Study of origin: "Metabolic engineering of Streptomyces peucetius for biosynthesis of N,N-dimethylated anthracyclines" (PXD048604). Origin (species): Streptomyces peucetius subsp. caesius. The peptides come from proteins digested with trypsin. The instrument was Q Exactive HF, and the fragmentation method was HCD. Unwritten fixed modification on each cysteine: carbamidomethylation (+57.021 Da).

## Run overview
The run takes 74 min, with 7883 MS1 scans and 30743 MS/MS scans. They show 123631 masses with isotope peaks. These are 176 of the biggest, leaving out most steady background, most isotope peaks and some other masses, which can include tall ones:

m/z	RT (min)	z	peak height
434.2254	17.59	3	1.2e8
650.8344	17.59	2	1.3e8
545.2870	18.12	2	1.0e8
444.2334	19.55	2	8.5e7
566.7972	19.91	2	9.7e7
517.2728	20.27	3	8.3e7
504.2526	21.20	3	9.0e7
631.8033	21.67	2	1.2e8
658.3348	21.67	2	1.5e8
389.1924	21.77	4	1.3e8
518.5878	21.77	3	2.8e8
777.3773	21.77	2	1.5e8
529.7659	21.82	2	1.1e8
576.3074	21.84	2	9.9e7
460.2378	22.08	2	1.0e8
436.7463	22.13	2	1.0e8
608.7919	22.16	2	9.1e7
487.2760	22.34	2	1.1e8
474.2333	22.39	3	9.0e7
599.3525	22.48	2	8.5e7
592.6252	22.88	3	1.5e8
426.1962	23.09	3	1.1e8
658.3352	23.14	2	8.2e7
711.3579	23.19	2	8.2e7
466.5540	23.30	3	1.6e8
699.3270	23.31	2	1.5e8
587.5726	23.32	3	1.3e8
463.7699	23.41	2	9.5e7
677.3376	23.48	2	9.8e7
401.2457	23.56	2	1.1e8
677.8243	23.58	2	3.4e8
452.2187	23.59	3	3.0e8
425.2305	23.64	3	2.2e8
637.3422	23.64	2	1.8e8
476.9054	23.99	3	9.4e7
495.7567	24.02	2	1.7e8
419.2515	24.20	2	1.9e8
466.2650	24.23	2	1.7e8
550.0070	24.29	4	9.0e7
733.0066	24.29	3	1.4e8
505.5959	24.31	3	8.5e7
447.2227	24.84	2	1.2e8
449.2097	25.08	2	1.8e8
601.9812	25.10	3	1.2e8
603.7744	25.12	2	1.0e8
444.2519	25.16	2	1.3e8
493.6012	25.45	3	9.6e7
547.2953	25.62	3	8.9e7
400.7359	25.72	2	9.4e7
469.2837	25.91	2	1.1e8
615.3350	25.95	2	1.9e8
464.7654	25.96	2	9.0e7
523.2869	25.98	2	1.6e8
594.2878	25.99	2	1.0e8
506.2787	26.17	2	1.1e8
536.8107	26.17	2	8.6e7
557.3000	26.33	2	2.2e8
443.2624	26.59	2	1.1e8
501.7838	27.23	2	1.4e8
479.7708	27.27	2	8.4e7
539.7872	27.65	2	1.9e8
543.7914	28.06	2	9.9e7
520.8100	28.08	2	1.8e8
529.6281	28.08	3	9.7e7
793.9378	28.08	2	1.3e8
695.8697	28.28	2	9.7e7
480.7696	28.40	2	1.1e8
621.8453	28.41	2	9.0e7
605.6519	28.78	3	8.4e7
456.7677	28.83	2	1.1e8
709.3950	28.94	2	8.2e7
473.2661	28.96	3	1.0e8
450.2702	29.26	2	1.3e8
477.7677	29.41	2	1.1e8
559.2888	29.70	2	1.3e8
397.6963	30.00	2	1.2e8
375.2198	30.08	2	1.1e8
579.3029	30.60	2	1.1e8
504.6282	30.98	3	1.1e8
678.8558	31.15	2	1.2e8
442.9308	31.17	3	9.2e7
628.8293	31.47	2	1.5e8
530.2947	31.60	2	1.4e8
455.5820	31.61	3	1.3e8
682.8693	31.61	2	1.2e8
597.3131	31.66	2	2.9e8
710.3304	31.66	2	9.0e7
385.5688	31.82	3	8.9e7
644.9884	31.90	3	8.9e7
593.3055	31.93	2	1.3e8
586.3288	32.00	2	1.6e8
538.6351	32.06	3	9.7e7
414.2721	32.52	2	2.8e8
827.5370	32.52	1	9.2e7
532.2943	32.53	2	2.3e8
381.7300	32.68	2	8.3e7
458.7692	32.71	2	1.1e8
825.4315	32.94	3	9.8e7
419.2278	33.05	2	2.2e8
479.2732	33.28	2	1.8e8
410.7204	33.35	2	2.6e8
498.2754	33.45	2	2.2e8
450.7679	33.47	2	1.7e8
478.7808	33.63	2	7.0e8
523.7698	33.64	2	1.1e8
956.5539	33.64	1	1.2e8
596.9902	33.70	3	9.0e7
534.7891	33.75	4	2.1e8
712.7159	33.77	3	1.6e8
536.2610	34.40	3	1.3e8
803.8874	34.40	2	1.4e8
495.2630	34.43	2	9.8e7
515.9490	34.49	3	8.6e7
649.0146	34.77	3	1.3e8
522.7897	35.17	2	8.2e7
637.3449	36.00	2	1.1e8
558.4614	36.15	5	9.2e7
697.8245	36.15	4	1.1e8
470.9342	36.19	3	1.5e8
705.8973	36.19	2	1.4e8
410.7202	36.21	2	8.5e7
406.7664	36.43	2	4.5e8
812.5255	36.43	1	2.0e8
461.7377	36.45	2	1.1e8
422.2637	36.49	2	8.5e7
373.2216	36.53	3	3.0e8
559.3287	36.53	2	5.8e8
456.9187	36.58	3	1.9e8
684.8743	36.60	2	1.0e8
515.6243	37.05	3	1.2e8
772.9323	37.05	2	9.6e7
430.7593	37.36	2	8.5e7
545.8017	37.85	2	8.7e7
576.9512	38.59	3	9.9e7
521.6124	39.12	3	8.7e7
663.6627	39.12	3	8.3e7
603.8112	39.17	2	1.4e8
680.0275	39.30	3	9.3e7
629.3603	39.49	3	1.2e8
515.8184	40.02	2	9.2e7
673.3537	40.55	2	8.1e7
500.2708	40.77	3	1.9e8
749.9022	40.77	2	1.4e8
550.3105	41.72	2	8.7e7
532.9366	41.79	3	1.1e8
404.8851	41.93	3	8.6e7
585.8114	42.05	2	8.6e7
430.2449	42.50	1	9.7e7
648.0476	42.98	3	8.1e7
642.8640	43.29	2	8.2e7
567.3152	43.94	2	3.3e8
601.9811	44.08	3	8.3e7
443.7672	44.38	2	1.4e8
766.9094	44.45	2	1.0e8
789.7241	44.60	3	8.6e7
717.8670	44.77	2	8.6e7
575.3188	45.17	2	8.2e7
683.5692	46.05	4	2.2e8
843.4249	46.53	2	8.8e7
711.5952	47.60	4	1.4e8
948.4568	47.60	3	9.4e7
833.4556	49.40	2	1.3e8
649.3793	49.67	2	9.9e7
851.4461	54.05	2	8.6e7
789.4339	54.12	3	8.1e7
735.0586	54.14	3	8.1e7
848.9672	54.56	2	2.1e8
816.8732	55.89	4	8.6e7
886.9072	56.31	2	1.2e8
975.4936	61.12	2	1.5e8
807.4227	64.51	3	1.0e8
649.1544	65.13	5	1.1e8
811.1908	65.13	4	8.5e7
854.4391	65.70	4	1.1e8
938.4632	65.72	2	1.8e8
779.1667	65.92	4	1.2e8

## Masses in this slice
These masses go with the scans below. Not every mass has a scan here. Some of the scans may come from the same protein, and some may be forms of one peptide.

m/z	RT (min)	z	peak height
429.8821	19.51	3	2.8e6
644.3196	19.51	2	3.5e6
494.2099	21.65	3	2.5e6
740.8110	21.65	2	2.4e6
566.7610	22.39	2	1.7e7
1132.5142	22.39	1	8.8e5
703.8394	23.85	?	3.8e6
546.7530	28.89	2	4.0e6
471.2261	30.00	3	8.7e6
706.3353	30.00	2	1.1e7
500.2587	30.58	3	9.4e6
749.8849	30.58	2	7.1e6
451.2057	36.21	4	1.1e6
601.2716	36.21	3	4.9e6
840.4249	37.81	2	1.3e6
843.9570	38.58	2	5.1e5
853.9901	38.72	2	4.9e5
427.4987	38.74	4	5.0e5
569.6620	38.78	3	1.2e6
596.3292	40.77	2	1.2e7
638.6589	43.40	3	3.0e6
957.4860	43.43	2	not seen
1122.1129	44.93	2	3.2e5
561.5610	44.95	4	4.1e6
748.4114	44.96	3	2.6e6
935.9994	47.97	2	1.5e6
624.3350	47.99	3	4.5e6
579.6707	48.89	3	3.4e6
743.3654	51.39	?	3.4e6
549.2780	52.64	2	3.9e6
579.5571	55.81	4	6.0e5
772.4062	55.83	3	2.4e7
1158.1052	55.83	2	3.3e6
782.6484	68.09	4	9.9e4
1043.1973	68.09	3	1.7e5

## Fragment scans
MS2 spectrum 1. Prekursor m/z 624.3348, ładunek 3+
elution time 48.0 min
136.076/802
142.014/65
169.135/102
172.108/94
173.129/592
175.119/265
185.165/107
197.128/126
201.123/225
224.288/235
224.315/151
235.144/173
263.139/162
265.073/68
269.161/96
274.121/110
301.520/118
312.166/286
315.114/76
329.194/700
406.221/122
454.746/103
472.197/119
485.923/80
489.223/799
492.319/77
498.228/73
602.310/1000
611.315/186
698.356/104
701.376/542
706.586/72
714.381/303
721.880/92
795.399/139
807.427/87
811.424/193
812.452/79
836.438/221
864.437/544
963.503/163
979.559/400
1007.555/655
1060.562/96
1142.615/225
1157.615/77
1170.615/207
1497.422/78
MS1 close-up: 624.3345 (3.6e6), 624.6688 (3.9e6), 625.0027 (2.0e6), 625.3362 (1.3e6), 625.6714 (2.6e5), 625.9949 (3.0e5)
Candidate: SLIDREPPVYVICPGR
Estimated confidence: 0.99
Not ruled out: n/a
Source protein: Phenylalanine--tRNA ligase alpha subunit (pheS, A0ABY6I2P5)
Assignments: 136.076 = Y immonium; 169.135 = internal PV-CO; 173.129 = a(2); 175.119 = y(1); 197.128 = internal PV; 201.123 = b(2); 235.144 = internal VY-CO; 263.139 = internal VY; 274.121 = internal IC; 312.166 = y(3)-NH3; 315.114 = internal CPG; 329.194 = y(3); 406.221 = b(7)(2+); 454.746 = b(8)(2+); 472.197 = y(4)-NH3; 489.223 = y(4); 498.228 = internal DREP; 602.310 = y(5); 701.376 = y(6); 714.381 = b(6); 721.880 = y(12)(2+); 811.424 = b(7); 864.437 = y(7); 963.503 = y(8); 979.559 = a(9); 1007.555 = b(9); 1060.562 = y(9); 1142.615 = a(10); 1157.615 = y(10); 1170.615 = b(10)

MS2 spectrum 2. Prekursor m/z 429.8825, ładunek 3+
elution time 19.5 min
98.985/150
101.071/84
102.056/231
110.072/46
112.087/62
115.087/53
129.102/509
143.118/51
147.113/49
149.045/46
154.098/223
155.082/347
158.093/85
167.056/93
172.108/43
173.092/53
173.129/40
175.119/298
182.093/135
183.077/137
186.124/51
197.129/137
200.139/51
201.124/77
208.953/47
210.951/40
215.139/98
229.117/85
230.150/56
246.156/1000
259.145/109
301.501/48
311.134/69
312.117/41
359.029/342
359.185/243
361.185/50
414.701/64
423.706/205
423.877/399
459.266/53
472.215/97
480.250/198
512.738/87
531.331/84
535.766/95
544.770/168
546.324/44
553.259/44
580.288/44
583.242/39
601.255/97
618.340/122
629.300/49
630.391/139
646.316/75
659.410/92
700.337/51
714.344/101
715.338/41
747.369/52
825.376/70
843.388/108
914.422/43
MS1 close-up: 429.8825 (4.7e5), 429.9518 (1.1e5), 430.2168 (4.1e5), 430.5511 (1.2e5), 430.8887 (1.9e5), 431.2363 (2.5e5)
Candidate: QAELEAERDAR
Estimated confidence: 0.99
Not ruled out: n/a
Source protein: Phenylalanine--tRNA ligase alpha subunit (pheS, A0ABY6I2P5)
Assignments: 101.071 = a(1); 102.056 = E immonium; 112.087 = R-NH3 immonium; 158.093 = y(1)-NH3; 172.108 = a(2); 175.119 = y(1); 182.093 = b(2)-H2O; 183.077 = b(2)-NH3; 246.156 = y(2); 259.145 = y(4)(2+); 311.134 = b(3)-H2O; 312.117 = b(3)-NH3; 359.185 = y(6)(2+); 361.185 = y(3); 414.701 = y(7)-H2O(2+); 423.706 = y(7)(2+); 423.877 = prec-H2O(3+); 472.215 = internal AERD; 480.250 = y(8)(2+); 512.738 = b(9)-H2O(2+); 535.766 = y(9)-H2O(2+); 544.770 = y(9)(2+); 553.259 = b(5)-H2O; 580.288 = y(10)(2+); 629.300 = y(5)-NH3; 700.337 = y(6)-NH3

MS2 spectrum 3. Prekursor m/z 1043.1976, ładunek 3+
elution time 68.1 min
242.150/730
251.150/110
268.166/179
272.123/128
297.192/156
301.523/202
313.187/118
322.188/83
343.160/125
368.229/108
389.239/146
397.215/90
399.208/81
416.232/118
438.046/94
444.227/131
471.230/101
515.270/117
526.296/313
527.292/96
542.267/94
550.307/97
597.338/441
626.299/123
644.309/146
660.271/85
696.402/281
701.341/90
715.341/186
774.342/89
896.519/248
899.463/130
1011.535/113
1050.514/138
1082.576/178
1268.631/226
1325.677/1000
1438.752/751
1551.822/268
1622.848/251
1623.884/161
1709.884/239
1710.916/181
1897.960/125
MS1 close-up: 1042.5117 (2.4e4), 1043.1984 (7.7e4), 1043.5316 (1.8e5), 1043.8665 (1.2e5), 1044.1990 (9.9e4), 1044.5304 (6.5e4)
Candidate: GLAMAEAAAITETGMSAILGGEADTVVAHLEK
Estimated confidence: 0.98
Not ruled out: n/a
Assignments: 242.150 = b(3); 251.150 = internal HL; 272.123 = internal AEA; 322.188 = internal AHL; 343.160 = internal AEAA; 389.239 = y(3); 416.232 = a(5); 444.227 = b(5); 526.296 = y(4); 597.338 = y(5); 626.299 = b(7)-H2O; 644.309 = b(7); 696.402 = y(6); 715.341 = b(8); 896.519 = y(8); 899.463 = b(10); 1011.535 = y(9); 1082.576 = y(10); 1268.631 = y(12); 1325.677 = y(13); 1438.752 = y(14); 1551.822 = y(15); 1622.848 = y(16); 1709.884 = y(17); 1897.960 = y(19)

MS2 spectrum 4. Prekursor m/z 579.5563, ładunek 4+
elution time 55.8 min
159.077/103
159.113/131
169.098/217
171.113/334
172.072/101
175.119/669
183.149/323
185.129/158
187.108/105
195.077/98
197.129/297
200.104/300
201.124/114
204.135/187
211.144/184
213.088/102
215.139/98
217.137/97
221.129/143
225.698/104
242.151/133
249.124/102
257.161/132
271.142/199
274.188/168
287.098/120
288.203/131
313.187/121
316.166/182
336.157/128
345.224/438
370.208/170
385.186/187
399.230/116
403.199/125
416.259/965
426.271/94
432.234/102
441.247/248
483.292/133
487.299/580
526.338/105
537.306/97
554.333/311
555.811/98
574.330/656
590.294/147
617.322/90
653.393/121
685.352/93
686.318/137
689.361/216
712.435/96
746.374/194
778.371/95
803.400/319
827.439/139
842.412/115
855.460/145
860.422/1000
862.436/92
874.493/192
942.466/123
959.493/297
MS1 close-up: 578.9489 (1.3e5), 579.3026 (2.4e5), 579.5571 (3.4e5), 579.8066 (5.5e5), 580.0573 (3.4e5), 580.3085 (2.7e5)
Candidate: AVAQALVDSPAFSVVGGGDSAAAVR
Estimated confidence: 0.99
Not ruled out: n/a
Assignments: 159.077 = internal SA; 159.113 = internal SV-CO; 169.098 = internal PA; 171.113 = b(2); 172.072 = internal GGG; 175.119 = y(1); 185.129 = internal AL; 187.108 = internal SV; 200.104 = internal AQ; 242.151 = b(3); 257.161 = y(2)-NH3; 271.142 = internal AQA; 274.188 = y(2); 287.098 = internal GGGD; 313.187 = internal QAL; 316.166 = internal PAF; 345.224 = y(3); 370.208 = b(4); 399.230 = y(4)-NH3; 403.199 = internal SPAF; 416.259 = y(4); 441.247 = b(5); 487.299 = y(5); 526.338 = a(6); 537.306 = b(6)-NH3; 554.333 = b(6); 574.330 = y(6); 653.393 = b(7); 689.361 = y(7); 746.374 = y(8); 803.400 = y(9); 842.412 = y(10)-H2O; 855.460 = b(9); 860.422 = y(10); 942.466 = y(11)-NH3; 959.493 = y(11)

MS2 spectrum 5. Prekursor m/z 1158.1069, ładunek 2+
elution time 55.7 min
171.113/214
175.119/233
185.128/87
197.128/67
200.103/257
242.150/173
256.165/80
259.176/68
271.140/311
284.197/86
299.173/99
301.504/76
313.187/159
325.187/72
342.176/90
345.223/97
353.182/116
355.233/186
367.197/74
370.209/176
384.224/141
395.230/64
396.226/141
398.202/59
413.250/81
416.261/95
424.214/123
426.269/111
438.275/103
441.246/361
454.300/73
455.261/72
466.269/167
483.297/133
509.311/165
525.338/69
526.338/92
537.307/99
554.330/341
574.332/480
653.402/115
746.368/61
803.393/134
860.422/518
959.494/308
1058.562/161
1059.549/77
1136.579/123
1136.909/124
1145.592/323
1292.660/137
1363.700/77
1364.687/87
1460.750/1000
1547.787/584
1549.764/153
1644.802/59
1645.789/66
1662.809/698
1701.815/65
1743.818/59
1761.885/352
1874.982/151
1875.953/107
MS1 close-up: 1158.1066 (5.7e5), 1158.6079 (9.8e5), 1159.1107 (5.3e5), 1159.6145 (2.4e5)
Same neutral mass as scan 4, at another charge and at about the same time. Recurring here: scan 4's b(7), y(1), y(3), y(4), y(6), y(9), y(10) and y(11).
Candidate: AVAQALVDSPAFSVVGGGDSAAAVR
Estimated confidence: 0.99
Not ruled out: n/a
Assignments: 171.113 = b(2); 175.119 = y(1); 185.128 = internal AL; 200.103 = internal AQ; 242.150 = b(3); 256.165 = internal VVG; 271.140 = internal AQA; 284.197 = internal ALV; 299.173 = internal VAQ; 313.187 = internal QAL; 345.223 = y(3); 353.182 = b(4)-NH3; 370.209 = b(4); 384.224 = internal AQAL; 413.250 = a(5); 416.261 = y(4); 424.214 = b(5)-NH3; 441.246 = b(5); 526.338 = a(6); 537.307 = b(6)-NH3; 554.330 = b(6); 574.332 = y(6); 653.402 = b(7); 803.393 = y(9); 860.422 = y(10); 959.494 = y(11); 1058.562 = y(12); 1145.592 = y(13); 1292.660 = y(14); 1363.700 = y(15); 1460.750 = y(16); 1547.787 = y(17); 1644.802 = y(18)-H2O; 1645.789 = y(18)-NH3; 1662.809 = y(18); 1761.885 = y(19); 1874.982 = y(20)

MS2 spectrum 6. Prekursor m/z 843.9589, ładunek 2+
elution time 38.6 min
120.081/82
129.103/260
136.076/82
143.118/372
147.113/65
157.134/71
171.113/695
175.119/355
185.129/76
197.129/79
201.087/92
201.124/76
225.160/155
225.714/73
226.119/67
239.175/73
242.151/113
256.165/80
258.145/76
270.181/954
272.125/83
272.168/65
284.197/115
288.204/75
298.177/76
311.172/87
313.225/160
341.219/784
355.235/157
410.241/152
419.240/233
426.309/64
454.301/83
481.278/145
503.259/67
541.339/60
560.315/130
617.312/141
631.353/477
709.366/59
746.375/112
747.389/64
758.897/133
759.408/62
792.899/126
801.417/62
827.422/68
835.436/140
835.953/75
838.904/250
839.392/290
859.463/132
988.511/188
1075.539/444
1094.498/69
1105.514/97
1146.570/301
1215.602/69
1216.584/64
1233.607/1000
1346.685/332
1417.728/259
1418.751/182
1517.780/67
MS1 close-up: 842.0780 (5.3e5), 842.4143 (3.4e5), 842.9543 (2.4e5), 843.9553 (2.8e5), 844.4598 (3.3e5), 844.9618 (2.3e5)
Candidate: AVVAISASELDAGAREK
Estimated confidence: 0.99
Not ruled out: n/a
Source protein: TetR/AcrR family transcriptional regulator (OGH68_26610, A0ABY6II35)
Assignments: 129.103 = y(1)-H2O; 143.118 = a(2); 147.113 = y(1); 157.134 = internal AI-CO; 171.113 = b(2); 185.129 = internal AI; 201.124 = internal IS; 258.145 = y(2)-H2O; 270.181 = b(3); 284.197 = internal VAI; 313.225 = a(4); 341.219 = b(4); 426.309 = a(5); 454.301 = b(5); 541.339 = b(6); 560.315 = y(5); 617.312 = y(12)(2+); 631.353 = y(6); 709.366 = y(14)(2+); 746.375 = y(7); 758.897 = y(15)(2+); 835.436 = prec-NH3(2+); 859.463 = y(8); 988.511 = y(9); 1075.539 = y(10); 1146.570 = y(11); 1215.602 = y(12)-H2O; 1216.584 = y(12)-NH3; 1233.607 = y(12); 1346.685 = y(13); 1417.728 = y(14)

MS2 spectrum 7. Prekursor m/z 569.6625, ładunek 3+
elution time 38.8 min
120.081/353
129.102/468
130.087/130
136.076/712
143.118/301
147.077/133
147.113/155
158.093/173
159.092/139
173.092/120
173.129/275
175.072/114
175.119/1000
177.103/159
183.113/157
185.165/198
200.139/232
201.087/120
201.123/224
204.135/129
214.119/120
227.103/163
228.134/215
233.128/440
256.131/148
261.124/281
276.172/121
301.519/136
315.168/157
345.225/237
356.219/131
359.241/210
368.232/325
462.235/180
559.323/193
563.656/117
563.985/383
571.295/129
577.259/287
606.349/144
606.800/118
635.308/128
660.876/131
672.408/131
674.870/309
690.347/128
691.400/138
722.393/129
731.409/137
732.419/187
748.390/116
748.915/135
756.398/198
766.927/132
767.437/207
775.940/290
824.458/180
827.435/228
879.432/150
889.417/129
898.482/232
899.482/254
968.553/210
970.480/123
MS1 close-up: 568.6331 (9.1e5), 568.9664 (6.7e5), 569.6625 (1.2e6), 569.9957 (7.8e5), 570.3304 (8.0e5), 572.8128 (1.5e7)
Candidate: RSPLREPAQLAELAR
Estimated confidence: 0.99
Not ruled out: n/a
Source protein: Amino acid deaminase/aldolase (OGH68_06695, A0ABY6I2H6)
Assignments: 158.093 = y(1)-NH3; 175.119 = y(1); 359.241 = y(3); 559.323 = y(5); 563.656 = prec-H2O(3+); 563.985 = prec-NH3(3+); 672.408 = y(6); 674.870 = b(12)(2+); 722.393 = b(6)-NH3; 731.409 = b(13)(2+); 732.419 = y(13)(2+); 766.927 = b(14)(2+); 767.437 = y(14)-NH3(2+); 775.940 = y(14)(2+); 968.553 = y(9)

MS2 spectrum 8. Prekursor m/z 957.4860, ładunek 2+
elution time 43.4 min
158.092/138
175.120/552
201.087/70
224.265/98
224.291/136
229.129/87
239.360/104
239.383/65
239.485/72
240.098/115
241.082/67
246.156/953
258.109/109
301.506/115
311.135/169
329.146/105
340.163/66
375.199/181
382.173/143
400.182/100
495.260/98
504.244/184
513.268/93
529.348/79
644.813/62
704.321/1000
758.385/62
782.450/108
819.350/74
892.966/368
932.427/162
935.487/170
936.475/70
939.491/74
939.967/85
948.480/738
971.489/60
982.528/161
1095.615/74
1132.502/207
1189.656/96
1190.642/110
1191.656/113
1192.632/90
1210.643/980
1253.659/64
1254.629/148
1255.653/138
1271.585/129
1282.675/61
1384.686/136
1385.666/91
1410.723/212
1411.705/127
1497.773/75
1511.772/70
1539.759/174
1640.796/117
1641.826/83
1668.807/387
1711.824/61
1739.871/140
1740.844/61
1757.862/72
Candidate: EQAALLRAELDAEEEAR
Estimated confidence: 0.99
Not ruled out: n/a
Source protein: Pyruvate dehydrogenase (Acetyl-transferring) E1 component subunit alpha (pdhA, A0ABY6IHU1)
Assignments: 158.092 = y(1)-NH3; 175.120 = y(1); 201.087 = internal AE; 229.129 = y(2)-NH3; 240.098 = b(2)-H2O; 241.082 = b(2)-NH3; 246.156 = y(2); 258.109 = b(2); 311.135 = b(3)-H2O; 329.146 = b(3); 375.199 = y(3); 382.173 = b(4)-H2O; 400.182 = b(4); 495.260 = b(5)-H2O; 504.244 = y(4); 513.268 = b(5); 644.813 = y(11)(2+); 704.321 = y(6); 782.450 = b(7); 819.350 = y(7); 892.966 = y(16)(2+); 932.427 = y(8); 948.480 = prec-H2O(2+); 982.528 = b(9); 1095.615 = b(10); 1132.502 = y(10); 1192.632 = b(11)-H2O; 1210.643 = b(11); 1271.585 = y(11)-NH3; 1384.686 = y(12)-NH3; 1410.723 = b(13); 1497.773 = y(13)-NH3; 1511.772 = a(14); 1539.759 = b(14); 1668.807 = b(15)

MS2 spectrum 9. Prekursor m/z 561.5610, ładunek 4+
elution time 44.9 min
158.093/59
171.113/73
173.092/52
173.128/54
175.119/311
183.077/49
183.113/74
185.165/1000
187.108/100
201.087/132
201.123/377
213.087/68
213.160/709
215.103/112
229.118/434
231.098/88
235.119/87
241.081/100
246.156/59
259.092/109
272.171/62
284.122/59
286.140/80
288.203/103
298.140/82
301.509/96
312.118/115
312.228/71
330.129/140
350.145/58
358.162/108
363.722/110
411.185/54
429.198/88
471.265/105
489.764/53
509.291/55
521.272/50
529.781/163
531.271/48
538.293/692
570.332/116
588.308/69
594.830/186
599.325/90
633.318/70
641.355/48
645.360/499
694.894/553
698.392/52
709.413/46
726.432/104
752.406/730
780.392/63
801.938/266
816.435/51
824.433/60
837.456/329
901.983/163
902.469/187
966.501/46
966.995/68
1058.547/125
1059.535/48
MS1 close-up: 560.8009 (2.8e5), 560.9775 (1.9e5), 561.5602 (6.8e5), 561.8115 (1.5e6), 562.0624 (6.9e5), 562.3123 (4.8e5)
Candidate: VLVEEAVDVTLPHDRVPAGAR
Estimated confidence: 0.99
Not ruled out: n/a
Source protein: Phenylalanine--tRNA ligase alpha subunit (pheS, A0ABY6I2P5)
Assignments: 158.093 = y(1)-NH3; 171.113 = internal AV; 173.092 = internal EA-CO; 173.128 = internal VT-CO; 175.119 = y(1); 183.077 = internal EA-H2O; 183.113 = internal VT-H2O; 185.165 = a(2); 187.108 = internal VD-CO; 201.087 = internal EA; 201.123 = internal VT; 213.160 = b(2); 215.103 = internal VD; 229.118 = internal VE; 231.098 = internal EE-CO; 235.119 = internal PH; 241.081 = internal EE-H2O; 246.156 = y(2); 259.092 = internal EE; 286.140 = internal AVD; 312.118 = internal EEA-H2O; 312.228 = b(3); 330.129 = internal EEA; 350.145 = internal PHD; 358.162 = internal VEE; 363.722 = y(7)(2+); 429.198 = internal VEEA; 471.265 = y(5); 489.764 = y(9)(2+); 529.781 = y(10)-NH3(2+); 538.293 = y(10)(2+); 570.332 = y(6); 594.830 = y(11)(2+); 641.355 = b(6); 645.360 = y(12)(2+); 694.894 = y(13)(2+); 709.413 = y(7)-NH3; 726.432 = y(7); 752.406 = y(14)(2+); 801.938 = y(15)(2+); 824.433 = y(8)-NH3; 837.456 = b(15)(2+); 901.983 = y(17)(2+); 966.501 = y(18)(2+); 966.995 = y(18)(2+) M+1; 1058.547 = y(10)-NH3

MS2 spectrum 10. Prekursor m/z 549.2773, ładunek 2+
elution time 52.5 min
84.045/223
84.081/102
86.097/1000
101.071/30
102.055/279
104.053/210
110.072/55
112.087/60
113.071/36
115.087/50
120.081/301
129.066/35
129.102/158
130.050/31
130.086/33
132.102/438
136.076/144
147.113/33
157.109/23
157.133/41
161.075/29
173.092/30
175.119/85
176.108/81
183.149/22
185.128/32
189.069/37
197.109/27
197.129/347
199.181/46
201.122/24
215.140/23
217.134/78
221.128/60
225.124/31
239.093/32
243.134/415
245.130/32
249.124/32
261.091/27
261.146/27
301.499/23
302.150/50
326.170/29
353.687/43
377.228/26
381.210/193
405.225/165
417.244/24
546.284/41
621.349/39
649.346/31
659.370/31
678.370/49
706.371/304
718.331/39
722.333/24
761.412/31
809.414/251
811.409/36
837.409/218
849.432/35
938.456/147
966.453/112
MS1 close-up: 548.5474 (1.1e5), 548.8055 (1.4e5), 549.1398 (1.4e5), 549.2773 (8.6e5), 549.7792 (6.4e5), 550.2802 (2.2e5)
Candidate: FTRPFGMEI
Estimated confidence: 0.99
Not ruled out: n/a
Source protein: Phenylalanine--tRNA ligase alpha subunit (pheS, A0ABY6I2P5)
Assignments: 84.045 = E-H2O immonium; 86.097 = L/I immonium; 102.055 = E immonium; 104.053 = M immonium; 112.087 = R-NH3 immonium; 120.081 = F immonium; 132.102 = y(1); 161.075 = internal GM-CO; 189.069 = internal GM; 217.134 = internal PF-CO; 221.128 = a(2); 243.134 = y(2)-H2O; 245.130 = internal PF; 249.124 = b(2); 261.091 = internal ME; 261.146 = y(2); 302.150 = internal PFG; 353.687 = b(6)(2+); 377.228 = a(3); 405.225 = b(3); 621.349 = a(5); 649.346 = b(5); 678.370 = a(6); 706.371 = b(6); 809.414 = a(7); 837.409 = b(7); 849.432 = y(7); 938.456 = a(8); 966.453 = b(8)

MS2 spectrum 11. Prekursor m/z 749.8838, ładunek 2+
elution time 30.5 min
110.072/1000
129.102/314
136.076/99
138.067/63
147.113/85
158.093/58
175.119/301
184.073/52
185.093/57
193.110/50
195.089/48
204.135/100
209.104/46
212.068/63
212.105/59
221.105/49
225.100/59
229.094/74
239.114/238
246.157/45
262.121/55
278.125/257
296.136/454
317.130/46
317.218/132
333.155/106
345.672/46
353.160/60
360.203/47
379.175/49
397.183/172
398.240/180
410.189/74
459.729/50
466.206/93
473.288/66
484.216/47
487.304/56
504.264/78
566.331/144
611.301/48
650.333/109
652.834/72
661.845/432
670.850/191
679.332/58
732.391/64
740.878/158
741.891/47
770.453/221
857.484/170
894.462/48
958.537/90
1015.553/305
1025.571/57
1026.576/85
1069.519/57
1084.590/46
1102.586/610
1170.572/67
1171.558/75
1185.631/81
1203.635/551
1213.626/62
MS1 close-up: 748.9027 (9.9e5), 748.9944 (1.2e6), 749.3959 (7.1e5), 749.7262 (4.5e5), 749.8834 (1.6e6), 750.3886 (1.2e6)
Candidate: SAHTSGTSPLSLANR
Estimated confidence: 0.99
Not ruled out: n/a
Source protein: Phenylalanine--tRNA ligase alpha subunit (pheS, A0ABY6I2P5)
Assignments: 110.072 = H immonium; 158.093 = y(1)-NH3; 175.119 = y(1); 185.093 = internal SP; 209.104 = internal AH; 221.105 = internal HT-H2O; 239.114 = internal HT; 278.125 = b(3)-H2O; 296.136 = b(3); 360.203 = y(3); 379.175 = b(4)-H2O; 397.183 = b(4); 466.206 = b(5)-H2O; 473.288 = y(4); 484.216 = b(5); 661.845 = y(13)-H2O(2+); 670.850 = y(13)(2+); 740.878 = prec-H2O(2+); 770.453 = y(7); 857.484 = y(8); 958.537 = y(9); 1015.553 = y(10); 1102.586 = y(11); 1185.631 = y(12)-H2O; 1203.635 = y(12)

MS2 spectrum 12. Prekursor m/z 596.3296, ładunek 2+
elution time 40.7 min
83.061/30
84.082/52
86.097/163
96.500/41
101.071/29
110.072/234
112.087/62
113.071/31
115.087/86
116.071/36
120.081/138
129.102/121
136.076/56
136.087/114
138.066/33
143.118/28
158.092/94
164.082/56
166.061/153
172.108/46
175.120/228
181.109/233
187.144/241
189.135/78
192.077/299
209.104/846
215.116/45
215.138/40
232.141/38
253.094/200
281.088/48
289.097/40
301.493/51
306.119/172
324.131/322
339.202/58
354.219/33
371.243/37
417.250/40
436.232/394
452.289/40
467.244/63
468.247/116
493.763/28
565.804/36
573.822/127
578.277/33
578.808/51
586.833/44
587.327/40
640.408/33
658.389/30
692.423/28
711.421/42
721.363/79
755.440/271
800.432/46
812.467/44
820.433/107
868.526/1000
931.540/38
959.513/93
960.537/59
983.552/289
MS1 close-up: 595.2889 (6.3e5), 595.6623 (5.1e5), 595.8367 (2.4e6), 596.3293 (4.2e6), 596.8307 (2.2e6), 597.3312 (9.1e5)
Candidate: AHDPIQLLER
Estimated confidence: 0.99
Not ruled out: n/a
Source protein: Pyruvate dehydrogenase (Acetyl-transferring) E1 component subunit alpha (pdhA, A0ABY6IHU1)
Assignments: 86.097 = L/I immonium; 101.071 = Q immonium; 110.072 = H immonium; 112.087 = R-NH3 immonium; 158.092 = y(1)-NH3; 175.120 = y(1); 181.109 = a(2); 209.104 = b(2); 253.094 = internal HD; 306.119 = b(3)-H2O; 324.131 = b(3); 339.202 = internal PIQ; 417.250 = y(3); 452.289 = internal PIQL; 587.327 = prec-H2O(2+); 658.389 = y(5); 868.526 = y(7); 983.552 = y(8)

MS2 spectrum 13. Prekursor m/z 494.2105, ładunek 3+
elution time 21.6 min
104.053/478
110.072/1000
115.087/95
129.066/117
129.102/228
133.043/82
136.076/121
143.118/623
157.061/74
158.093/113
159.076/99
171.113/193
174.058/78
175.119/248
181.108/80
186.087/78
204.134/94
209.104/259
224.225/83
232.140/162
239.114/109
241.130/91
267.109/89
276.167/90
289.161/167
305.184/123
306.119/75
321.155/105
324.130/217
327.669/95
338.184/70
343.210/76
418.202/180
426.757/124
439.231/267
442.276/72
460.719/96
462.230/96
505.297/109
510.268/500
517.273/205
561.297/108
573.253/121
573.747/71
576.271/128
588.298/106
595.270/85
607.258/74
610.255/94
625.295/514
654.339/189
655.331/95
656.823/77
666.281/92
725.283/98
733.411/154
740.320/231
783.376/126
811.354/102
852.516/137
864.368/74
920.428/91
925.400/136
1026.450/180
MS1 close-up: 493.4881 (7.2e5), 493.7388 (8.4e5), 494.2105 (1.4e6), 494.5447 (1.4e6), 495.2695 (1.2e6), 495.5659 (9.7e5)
Candidate: MDAHTNADDATRY
Estimated confidence: 0.99
Not ruled out: n/a
Source protein: Pyruvate dehydrogenase (Acetyl-transferring) E1 component subunit alpha (pdhA, A0ABY6IHU1)
Assignments: 104.053 = M immonium; 110.072 = H immonium; 136.076 = Y immonium; 321.155 = y(2)-NH3; 324.130 = internal DAH; 338.184 = y(2); 439.231 = y(3); 510.268 = y(4); 573.253 = y(10)-H2O(2+); 573.747 = y(10)-NH3(2+); 625.295 = y(5); 666.281 = y(12)-H2O(2+); 740.320 = y(6); 811.354 = y(7); 925.400 = y(8); 1026.450 = y(9)

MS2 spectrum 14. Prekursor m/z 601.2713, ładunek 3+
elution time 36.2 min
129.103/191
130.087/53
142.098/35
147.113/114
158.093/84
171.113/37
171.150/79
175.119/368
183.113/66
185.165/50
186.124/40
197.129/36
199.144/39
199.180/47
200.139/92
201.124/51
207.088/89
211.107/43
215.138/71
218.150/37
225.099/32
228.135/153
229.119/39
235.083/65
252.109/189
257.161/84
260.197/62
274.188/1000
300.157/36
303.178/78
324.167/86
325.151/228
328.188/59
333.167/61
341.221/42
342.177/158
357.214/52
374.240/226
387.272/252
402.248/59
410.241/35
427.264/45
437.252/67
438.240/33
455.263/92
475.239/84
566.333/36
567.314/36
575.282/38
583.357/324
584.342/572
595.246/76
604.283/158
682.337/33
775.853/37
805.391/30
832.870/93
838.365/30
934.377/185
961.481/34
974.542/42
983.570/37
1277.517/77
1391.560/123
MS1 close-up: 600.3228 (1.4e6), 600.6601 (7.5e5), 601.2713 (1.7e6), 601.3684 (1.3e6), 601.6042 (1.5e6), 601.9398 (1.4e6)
Candidate: HNVEDMRDMVEGDVR
Estimated confidence: 0.99
Not ruled out: n/a
Source protein: Phenylalanine--tRNA ligase alpha subunit (pheS, A0ABY6I2P5)
Assignments: 158.093 = y(1)-NH3; 175.119 = y(1); 235.083 = b(2)-NH3; 252.109 = b(2); 257.161 = y(2)-NH3; 274.188 = y(2); 333.167 = b(3)-H2O; 575.282 = y(5); 595.246 = b(5); 604.283 = y(10)(2+); 775.853 = y(13)(2+); 805.391 = y(7); 832.870 = y(14)(2+)

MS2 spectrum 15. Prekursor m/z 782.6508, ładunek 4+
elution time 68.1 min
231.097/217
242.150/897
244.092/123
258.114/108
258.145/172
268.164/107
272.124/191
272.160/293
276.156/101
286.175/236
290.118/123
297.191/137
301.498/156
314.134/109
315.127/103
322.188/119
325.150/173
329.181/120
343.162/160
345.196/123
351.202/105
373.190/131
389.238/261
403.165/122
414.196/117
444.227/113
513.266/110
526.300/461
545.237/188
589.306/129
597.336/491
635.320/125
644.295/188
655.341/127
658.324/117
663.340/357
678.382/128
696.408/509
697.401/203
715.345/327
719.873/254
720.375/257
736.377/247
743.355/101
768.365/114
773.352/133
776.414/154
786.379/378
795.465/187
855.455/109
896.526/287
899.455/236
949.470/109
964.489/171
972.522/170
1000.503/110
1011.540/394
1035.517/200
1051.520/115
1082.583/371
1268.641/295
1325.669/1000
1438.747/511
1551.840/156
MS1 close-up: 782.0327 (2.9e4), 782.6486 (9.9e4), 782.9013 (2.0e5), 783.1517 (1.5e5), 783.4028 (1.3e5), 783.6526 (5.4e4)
The same neutral mass as scan 3, in a different charge state and at about the same time. Shared peaks include that scan's y(6), y(8), y(9), y(10), y(12), y(13), y(14) and y(15).
Candidate: GLAMAEAAAITETGMSAILGGEADTVVAHLEK
Estimated confidence: 0.99
Not ruled out: n/a
Assignments: 231.097 = internal TE; 242.150 = b(3); 244.092 = internal GGE; 258.145 = y(2)-H2O; 268.164 = internal AIT-H2O; 272.124 = internal AEA; 272.160 = internal SAI; 276.156 = y(2); 286.175 = internal AIT; 290.118 = internal TGM; 315.127 = internal GGEA; 322.188 = internal AHL; 343.162 = internal AEAA; 345.196 = a(4); 373.190 = b(4); 389.238 = y(3); 403.165 = internal AMAE; 444.227 = b(5); 526.300 = y(4); 597.336 = y(5); 644.295 = b(7); 663.340 = y(13)(2+); 678.382 = y(6)-H2O; 696.408 = y(6); 715.345 = b(8); 719.873 = y(14)(2+); 720.375 = y(14)(2+) M+1; 768.365 = b(9)-H2O; 776.414 = y(15)(2+); 786.379 = b(9); 795.465 = y(7); 855.455 = y(17)(2+); 896.526 = y(8); 899.455 = b(10); 949.470 = y(19)(2+); 972.522 = a(11); 1000.503 = b(11); 1011.540 = y(9); 1082.583 = y(10); 1268.641 = y(12); 1325.669 = y(13); 1438.747 = y(14); 1551.840 = y(15)

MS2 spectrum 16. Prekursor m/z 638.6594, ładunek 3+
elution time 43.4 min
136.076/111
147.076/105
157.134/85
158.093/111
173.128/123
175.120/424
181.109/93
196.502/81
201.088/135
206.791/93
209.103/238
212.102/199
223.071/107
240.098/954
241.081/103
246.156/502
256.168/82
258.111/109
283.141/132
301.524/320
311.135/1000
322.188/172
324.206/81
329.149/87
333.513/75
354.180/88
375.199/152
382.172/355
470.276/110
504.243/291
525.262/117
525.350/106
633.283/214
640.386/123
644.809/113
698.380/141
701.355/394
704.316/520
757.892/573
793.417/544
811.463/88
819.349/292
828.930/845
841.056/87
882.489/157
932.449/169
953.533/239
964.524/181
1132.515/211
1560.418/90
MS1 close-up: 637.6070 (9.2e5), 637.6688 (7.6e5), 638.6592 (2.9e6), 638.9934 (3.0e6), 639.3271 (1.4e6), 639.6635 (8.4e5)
The same neutral mass as scan 8, in a different charge state and at about the same time. Recurring here: that scan's y(1), y(2), y(3), y(4), y(6), y(7), y(10) and y(11)(2+).
Candidate: EQAALLRAELDAEEEAR
Estimated confidence: 0.99
Not ruled out: n/a
Source protein: Pyruvate dehydrogenase (Acetyl-transferring) E1 component subunit alpha (pdhA, A0ABY6IHU1)
Assignments: 158.093 = y(1)-NH3; 175.120 = y(1); 201.088 = internal AE; 240.098 = b(2)-H2O; 241.081 = b(2)-NH3; 246.156 = y(2); 256.168 = internal AAL; 258.111 = b(2); 311.135 = b(3)-H2O; 329.149 = b(3); 375.199 = y(3); 382.172 = b(4)-H2O; 470.276 = internal LRAE; 504.243 = y(4); 633.283 = y(5); 644.809 = y(11)(2+); 701.355 = y(12)(2+); 704.316 = y(6); 757.892 = y(13)(2+); 793.417 = y(14)(2+); 819.349 = y(7); 828.930 = y(15)(2+); 932.449 = y(8); 964.524 = b(9)-H2O; 1132.515 = y(10)

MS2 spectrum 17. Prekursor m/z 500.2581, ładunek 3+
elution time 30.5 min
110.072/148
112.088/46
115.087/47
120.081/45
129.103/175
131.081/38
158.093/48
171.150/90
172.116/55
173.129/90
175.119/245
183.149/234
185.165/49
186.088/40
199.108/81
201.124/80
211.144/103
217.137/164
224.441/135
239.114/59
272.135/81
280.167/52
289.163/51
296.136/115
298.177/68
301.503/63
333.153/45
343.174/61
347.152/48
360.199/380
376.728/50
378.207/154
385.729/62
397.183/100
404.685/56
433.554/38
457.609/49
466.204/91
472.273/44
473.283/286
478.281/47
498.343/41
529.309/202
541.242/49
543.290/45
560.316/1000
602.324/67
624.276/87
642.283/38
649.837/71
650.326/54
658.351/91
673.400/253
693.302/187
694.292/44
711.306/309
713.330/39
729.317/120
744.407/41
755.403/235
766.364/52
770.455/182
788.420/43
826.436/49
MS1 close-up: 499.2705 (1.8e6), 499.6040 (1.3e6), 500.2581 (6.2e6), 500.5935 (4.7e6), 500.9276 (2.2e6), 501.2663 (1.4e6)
The same neutral mass as scan 11, at another charge and at about the same time. Recurring here: scan 11's b(3), b(4), y(1), y(3), y(4) and y(7).
Candidate: SAHTSGTSPLSLANR
Estimated confidence: 0.99
Not ruled out: n/a
Source protein: Phenylalanine--tRNA ligase alpha subunit (pheS, A0ABY6I2P5)
Assignments: 110.072 = H immonium; 112.088 = R-NH3 immonium; 131.081 = a(2); 158.093 = y(1)-NH3; 173.129 = internal LS-CO; 175.119 = y(1); 183.149 = internal PL-CO; 186.088 = internal AN; 201.124 = internal LS; 211.144 = internal PL; 239.114 = internal HT; 272.135 = y(2)-NH3; 280.167 = internal SPL-H2O; 289.163 = y(2); 296.136 = b(3); 298.177 = internal SPL; 343.174 = y(3)-NH3; 360.199 = y(3); 376.728 = y(7)-H2O(2+); 385.729 = y(7)(2+); 397.183 = b(4); 404.685 = b(9)-H2O(2+); 466.204 = b(5)-H2O; 473.283 = y(4); 541.242 = b(6); 543.290 = y(5)-NH3; 560.316 = y(5); 602.324 = y(12)(2+); 624.276 = b(7)-H2O; 642.283 = b(7); 673.400 = y(6); 711.306 = b(8)-H2O; 729.317 = b(8); 770.455 = y(7)

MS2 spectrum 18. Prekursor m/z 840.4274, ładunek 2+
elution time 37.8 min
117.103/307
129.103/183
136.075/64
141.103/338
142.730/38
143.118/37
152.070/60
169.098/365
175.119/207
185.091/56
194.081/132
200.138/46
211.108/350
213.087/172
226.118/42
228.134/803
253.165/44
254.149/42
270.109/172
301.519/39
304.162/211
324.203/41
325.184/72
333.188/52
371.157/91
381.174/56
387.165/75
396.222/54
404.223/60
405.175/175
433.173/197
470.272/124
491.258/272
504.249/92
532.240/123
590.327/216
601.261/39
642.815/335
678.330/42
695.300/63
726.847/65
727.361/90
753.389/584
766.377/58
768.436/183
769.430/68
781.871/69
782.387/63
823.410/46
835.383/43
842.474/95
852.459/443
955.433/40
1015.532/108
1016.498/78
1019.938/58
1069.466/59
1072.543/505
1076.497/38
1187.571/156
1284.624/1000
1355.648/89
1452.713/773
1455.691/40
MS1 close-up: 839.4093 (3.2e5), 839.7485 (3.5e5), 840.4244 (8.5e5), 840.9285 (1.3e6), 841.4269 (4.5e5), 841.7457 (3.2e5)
Candidate: VQPAPDGYVYVSAGTR
Estimated confidence: 0.99
Not ruled out: n/a
Assignments: 136.075 = Y immonium; 141.103 = internal PA-CO; 169.098 = internal PA; 175.119 = y(1); 185.091 = internal PD-CO; 200.138 = a(2); 211.108 = b(2)-NH3; 213.087 = internal PD; 226.118 = internal QP; 228.134 = b(2); 270.109 = internal PDG; 325.184 = b(3); 333.188 = y(3); 381.174 = internal PAPD; 396.222 = b(4); 404.223 = y(4); 433.173 = internal PDGY; 491.258 = y(5); 532.240 = internal PDGYV; 590.327 = y(6); 601.261 = internal PAPDGY; 642.815 = y(12)(2+); 678.330 = y(13)(2+); 695.300 = internal PDGYVY; 753.389 = y(7); 852.459 = y(8); 1072.543 = y(10); 1187.571 = y(11); 1284.624 = y(12); 1355.648 = y(13); 1452.713 = y(14)

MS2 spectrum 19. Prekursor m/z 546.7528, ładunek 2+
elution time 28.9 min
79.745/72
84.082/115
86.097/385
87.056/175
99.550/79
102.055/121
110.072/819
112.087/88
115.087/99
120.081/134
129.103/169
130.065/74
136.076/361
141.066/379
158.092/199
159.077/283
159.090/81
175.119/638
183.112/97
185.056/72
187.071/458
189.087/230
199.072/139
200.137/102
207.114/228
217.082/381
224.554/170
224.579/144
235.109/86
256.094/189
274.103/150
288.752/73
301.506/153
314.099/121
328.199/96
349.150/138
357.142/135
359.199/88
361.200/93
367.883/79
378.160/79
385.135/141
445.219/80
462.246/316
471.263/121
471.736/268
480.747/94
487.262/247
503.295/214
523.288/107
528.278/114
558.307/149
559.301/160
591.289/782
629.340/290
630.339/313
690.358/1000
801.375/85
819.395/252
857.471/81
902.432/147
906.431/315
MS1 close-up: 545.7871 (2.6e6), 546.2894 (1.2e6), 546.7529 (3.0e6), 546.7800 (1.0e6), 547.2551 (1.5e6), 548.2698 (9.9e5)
Candidate: ADSEVETWR
Estimated confidence: 0.99
Not ruled out: n/a
Source protein: Pyruvate dehydrogenase (Acetyl-transferring) E1 component subunit alpha (pdhA, A0ABY6IHU1)
Assignments: 102.055 = E immonium; 112.087 = R-NH3 immonium; 158.092 = y(1)-NH3; 159.077 = a(2); 159.090 = W immonium; 175.119 = y(1); 187.071 = b(2); 256.094 = b(3)-H2O; 274.103 = b(3); 361.200 = y(2); 385.135 = b(4)-H2O; 445.219 = y(3)-NH3; 462.246 = y(3); 591.289 = y(4); 690.358 = y(5); 819.395 = y(6); 906.431 = y(7)

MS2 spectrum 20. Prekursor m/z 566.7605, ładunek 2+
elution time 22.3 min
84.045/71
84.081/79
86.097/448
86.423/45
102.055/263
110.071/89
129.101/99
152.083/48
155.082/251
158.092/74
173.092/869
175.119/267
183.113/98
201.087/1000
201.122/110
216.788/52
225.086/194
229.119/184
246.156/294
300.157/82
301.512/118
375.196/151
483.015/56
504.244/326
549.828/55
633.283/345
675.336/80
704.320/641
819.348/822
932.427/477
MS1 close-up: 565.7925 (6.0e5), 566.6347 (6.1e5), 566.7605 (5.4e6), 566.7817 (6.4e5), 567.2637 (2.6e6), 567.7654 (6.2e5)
Against scan 16, this peptide measures about 781.45 Da lighter. Shared peaks include scan 16's y(1), y(2), y(3), y(4), y(5), y(6) and y(7).
Candidate: AELDAEEEAR
Estimated confidence: 0.99
Not ruled out: n/a
Source protein: Pyruvate dehydrogenase (Acetyl-transferring) E1 component subunit alpha (pdhA, A0ABY6IHU1)
Assignments: 84.045 = E-H2O immonium; 86.097 = L/I immonium; 102.055 = E immonium; 158.092 = y(1)-NH3; 173.092 = a(2); 175.119 = y(1); 201.087 = b(2); 201.122 = internal LD-CO; 229.119 = internal LD; 246.156 = y(2); 300.157 = internal LDA; 375.196 = y(3); 504.244 = y(4); 633.283 = y(5); 704.320 = y(6); 819.348 = y(7); 932.427 = y(8)

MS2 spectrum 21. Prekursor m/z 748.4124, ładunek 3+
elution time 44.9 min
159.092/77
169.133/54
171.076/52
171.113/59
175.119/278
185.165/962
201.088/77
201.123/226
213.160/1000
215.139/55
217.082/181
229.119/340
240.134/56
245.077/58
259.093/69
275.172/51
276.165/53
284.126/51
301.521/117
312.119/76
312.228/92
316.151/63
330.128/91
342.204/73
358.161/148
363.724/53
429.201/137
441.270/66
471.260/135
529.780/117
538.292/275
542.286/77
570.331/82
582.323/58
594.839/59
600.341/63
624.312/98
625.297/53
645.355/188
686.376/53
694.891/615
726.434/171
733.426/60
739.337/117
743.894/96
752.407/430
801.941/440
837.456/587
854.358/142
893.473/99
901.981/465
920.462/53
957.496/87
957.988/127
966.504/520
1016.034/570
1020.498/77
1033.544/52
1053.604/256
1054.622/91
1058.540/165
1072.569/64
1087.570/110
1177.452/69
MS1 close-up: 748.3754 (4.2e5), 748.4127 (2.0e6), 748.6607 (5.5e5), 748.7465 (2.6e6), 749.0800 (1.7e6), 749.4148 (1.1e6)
The same neutral mass as scan 9, at another charge and at about the same time. Recurring here: that scan's y(10)(2+), y(11)(2+), y(12)(2+), y(13)(2+), y(14)(2+), y(15)(2+), y(17)(2+) and y(18)(2+).
Candidate: VLVEEAVDVTLPHDRVPAGAR
Estimated confidence: 0.99
Not ruled out: n/a
Source protein: Phenylalanine--tRNA ligase alpha subunit (pheS, A0ABY6I2P5)
Assignments: 171.113 = internal AV; 175.119 = y(1); 185.165 = a(2); 201.088 = internal EA; 201.123 = internal VT; 213.160 = b(2); 215.139 = internal TL; 229.119 = internal VE; 259.093 = internal EE; 312.119 = internal EEA-H2O; 312.228 = b(3); 316.151 = internal DVT; 330.128 = internal EEA; 342.204 = internal LVE; 358.161 = internal VEE; 363.724 = y(7)(2+); 429.201 = internal VEEA; 441.270 = b(4); 471.260 = y(5); 529.780 = y(10)-NH3(2+); 538.292 = y(10)(2+); 570.331 = y(6); 594.839 = y(11)(2+); 645.355 = y(12)(2+); 686.376 = y(13)-NH3(2+); 694.891 = y(13)(2+); 726.434 = y(7); 743.894 = y(14)-NH3(2+); 752.407 = y(14)(2+); 801.941 = y(15)(2+); 837.456 = b(15)(2+); 893.473 = y(17)-NH3(2+); 901.981 = y(17)(2+); 957.496 = y(18)-H2O(2+); 957.988 = y(18)-NH3(2+); 966.504 = y(18)(2+); 1016.034 = y(19)(2+); 1058.540 = y(10)-NH3; 1072.569 = y(20)(2+)

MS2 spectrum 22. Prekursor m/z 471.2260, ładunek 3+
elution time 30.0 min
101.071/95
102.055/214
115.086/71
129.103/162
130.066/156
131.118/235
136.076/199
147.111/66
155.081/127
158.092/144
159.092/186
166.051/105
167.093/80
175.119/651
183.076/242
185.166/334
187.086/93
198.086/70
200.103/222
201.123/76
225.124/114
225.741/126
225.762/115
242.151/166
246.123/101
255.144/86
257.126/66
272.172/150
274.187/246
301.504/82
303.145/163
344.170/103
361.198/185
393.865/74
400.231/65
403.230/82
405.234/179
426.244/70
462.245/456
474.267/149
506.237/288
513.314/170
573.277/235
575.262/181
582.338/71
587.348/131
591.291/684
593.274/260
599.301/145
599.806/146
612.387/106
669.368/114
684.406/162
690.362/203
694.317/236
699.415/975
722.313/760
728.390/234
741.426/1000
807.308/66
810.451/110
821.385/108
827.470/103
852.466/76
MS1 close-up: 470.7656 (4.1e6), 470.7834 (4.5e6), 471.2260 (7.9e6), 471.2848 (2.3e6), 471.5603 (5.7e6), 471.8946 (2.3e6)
Compared with scan 19, the neutral mass is about 319.17 Da heavier. Recurring here: that scan's y(1), y(2), y(3), y(4) and y(5). Moved by the same mass: that scan's b(2) to 506.237 (b(4) here), b(3) to 593.274 (b(5) here).
Candidate: YRADSEVETWR
Estimated confidence: 0.99
Not ruled out: n/a
Source protein: Pyruvate dehydrogenase (Acetyl-transferring) E1 component subunit alpha (pdhA, A0ABY6IHU1)
Assignments: 102.055 = E immonium; 136.076 = Y immonium; 158.092 = y(1)-NH3; 159.092 = W immonium; 175.119 = y(1); 303.145 = b(2)-NH3; 344.170 = y(2)-NH3; 361.198 = y(2); 462.245 = y(3); 506.237 = b(4); 573.277 = y(4)-H2O; 575.262 = b(5)-H2O; 591.291 = y(4); 593.274 = b(5); 690.362 = y(5); 694.317 = a(6); 722.313 = b(6); 821.385 = b(7)

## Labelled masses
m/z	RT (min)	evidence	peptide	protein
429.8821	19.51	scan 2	QAELEAERDAR	pheS
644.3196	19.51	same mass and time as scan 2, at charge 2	QAELEAERDAR	pheS
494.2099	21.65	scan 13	MDAHTNADDATRY	pdhA
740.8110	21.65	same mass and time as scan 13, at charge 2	MDAHTNADDATRY	pdhA
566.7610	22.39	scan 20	AELDAEEEAR	pdhA
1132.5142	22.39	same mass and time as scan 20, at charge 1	AELDAEEEAR	pdhA
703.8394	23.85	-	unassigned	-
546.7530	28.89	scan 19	ADSEVETWR	pdhA
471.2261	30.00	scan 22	YRADSEVETWR	pdhA
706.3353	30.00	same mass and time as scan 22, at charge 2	YRADSEVETWR	pdhA
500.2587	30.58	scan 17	SAHTSGTSPLSLANR	pheS
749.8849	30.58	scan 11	SAHTSGTSPLSLANR	pheS
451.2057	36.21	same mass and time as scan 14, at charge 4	HNVEDMRDMVEGDVR	pheS
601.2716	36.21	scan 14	HNVEDMRDMVEGDVR	pheS
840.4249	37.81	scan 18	VQPAPDGYVYVSAGTR	-
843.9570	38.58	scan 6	AVVAISASELDAGAREK	TetR/AcrR family transcriptional regulator (A0ABY6II35)
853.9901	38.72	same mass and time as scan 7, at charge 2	RSPLREPAQLAELAR	Amino acid deaminase/aldolase (A0ABY6I2H6)
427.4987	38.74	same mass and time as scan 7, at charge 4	RSPLREPAQLAELAR	Amino acid deaminase/aldolase (A0ABY6I2H6)
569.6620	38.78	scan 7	RSPLREPAQLAELAR	Amino acid deaminase/aldolase (A0ABY6I2H6)
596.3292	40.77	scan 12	AHDPIQLLER	pdhA
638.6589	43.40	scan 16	EQAALLRAELDAEEEAR	pdhA
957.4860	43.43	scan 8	EQAALLRAELDAEEEAR	pdhA
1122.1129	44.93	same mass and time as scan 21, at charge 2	VLVEEAVDVTLPHDRVPAGAR	pheS
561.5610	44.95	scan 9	VLVEEAVDVTLPHDRVPAGAR	pheS
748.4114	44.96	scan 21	VLVEEAVDVTLPHDRVPAGAR	pheS
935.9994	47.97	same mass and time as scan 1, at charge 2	SLIDREPPVYVICPGR	pheS
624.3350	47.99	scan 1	SLIDREPPVYVICPGR	pheS
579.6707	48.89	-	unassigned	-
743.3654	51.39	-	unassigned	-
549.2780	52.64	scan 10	FTRPFGMEI	pheS
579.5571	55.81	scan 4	AVAQALVDSPAFSVVGGGDSAAAVR	-
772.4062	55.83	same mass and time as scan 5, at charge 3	AVAQALVDSPAFSVVGGGDSAAAVR	-
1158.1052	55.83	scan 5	AVAQALVDSPAFSVVGGGDSAAAVR	-
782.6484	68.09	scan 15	GLAMAEAAAITETGMSAILGGEADTVVAHLEK	-
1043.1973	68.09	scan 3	GLAMAEAAAITETGMSAILGGEADTVVAHLEK	-

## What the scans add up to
- Scans 1, 2, 9, 10, 11, 14, 17 and 21: 6 peptides of Phenylalanine--tRNA ligase alpha subunit (pheS, A0ABY6I2P5). These scans cover residues 46-60, 92-123, 201-216 and 350-373 of its 373 residues.
- Scans 8, 12, 13, 16, 19, 20 and 22: 6 peptides of Pyruvate dehydrogenase (Acetyl-transferring) E1 component subunit alpha (pdhA, A0ABY6IHU1). These scans cover residues 276-308 and 364-380 of its 380 residues.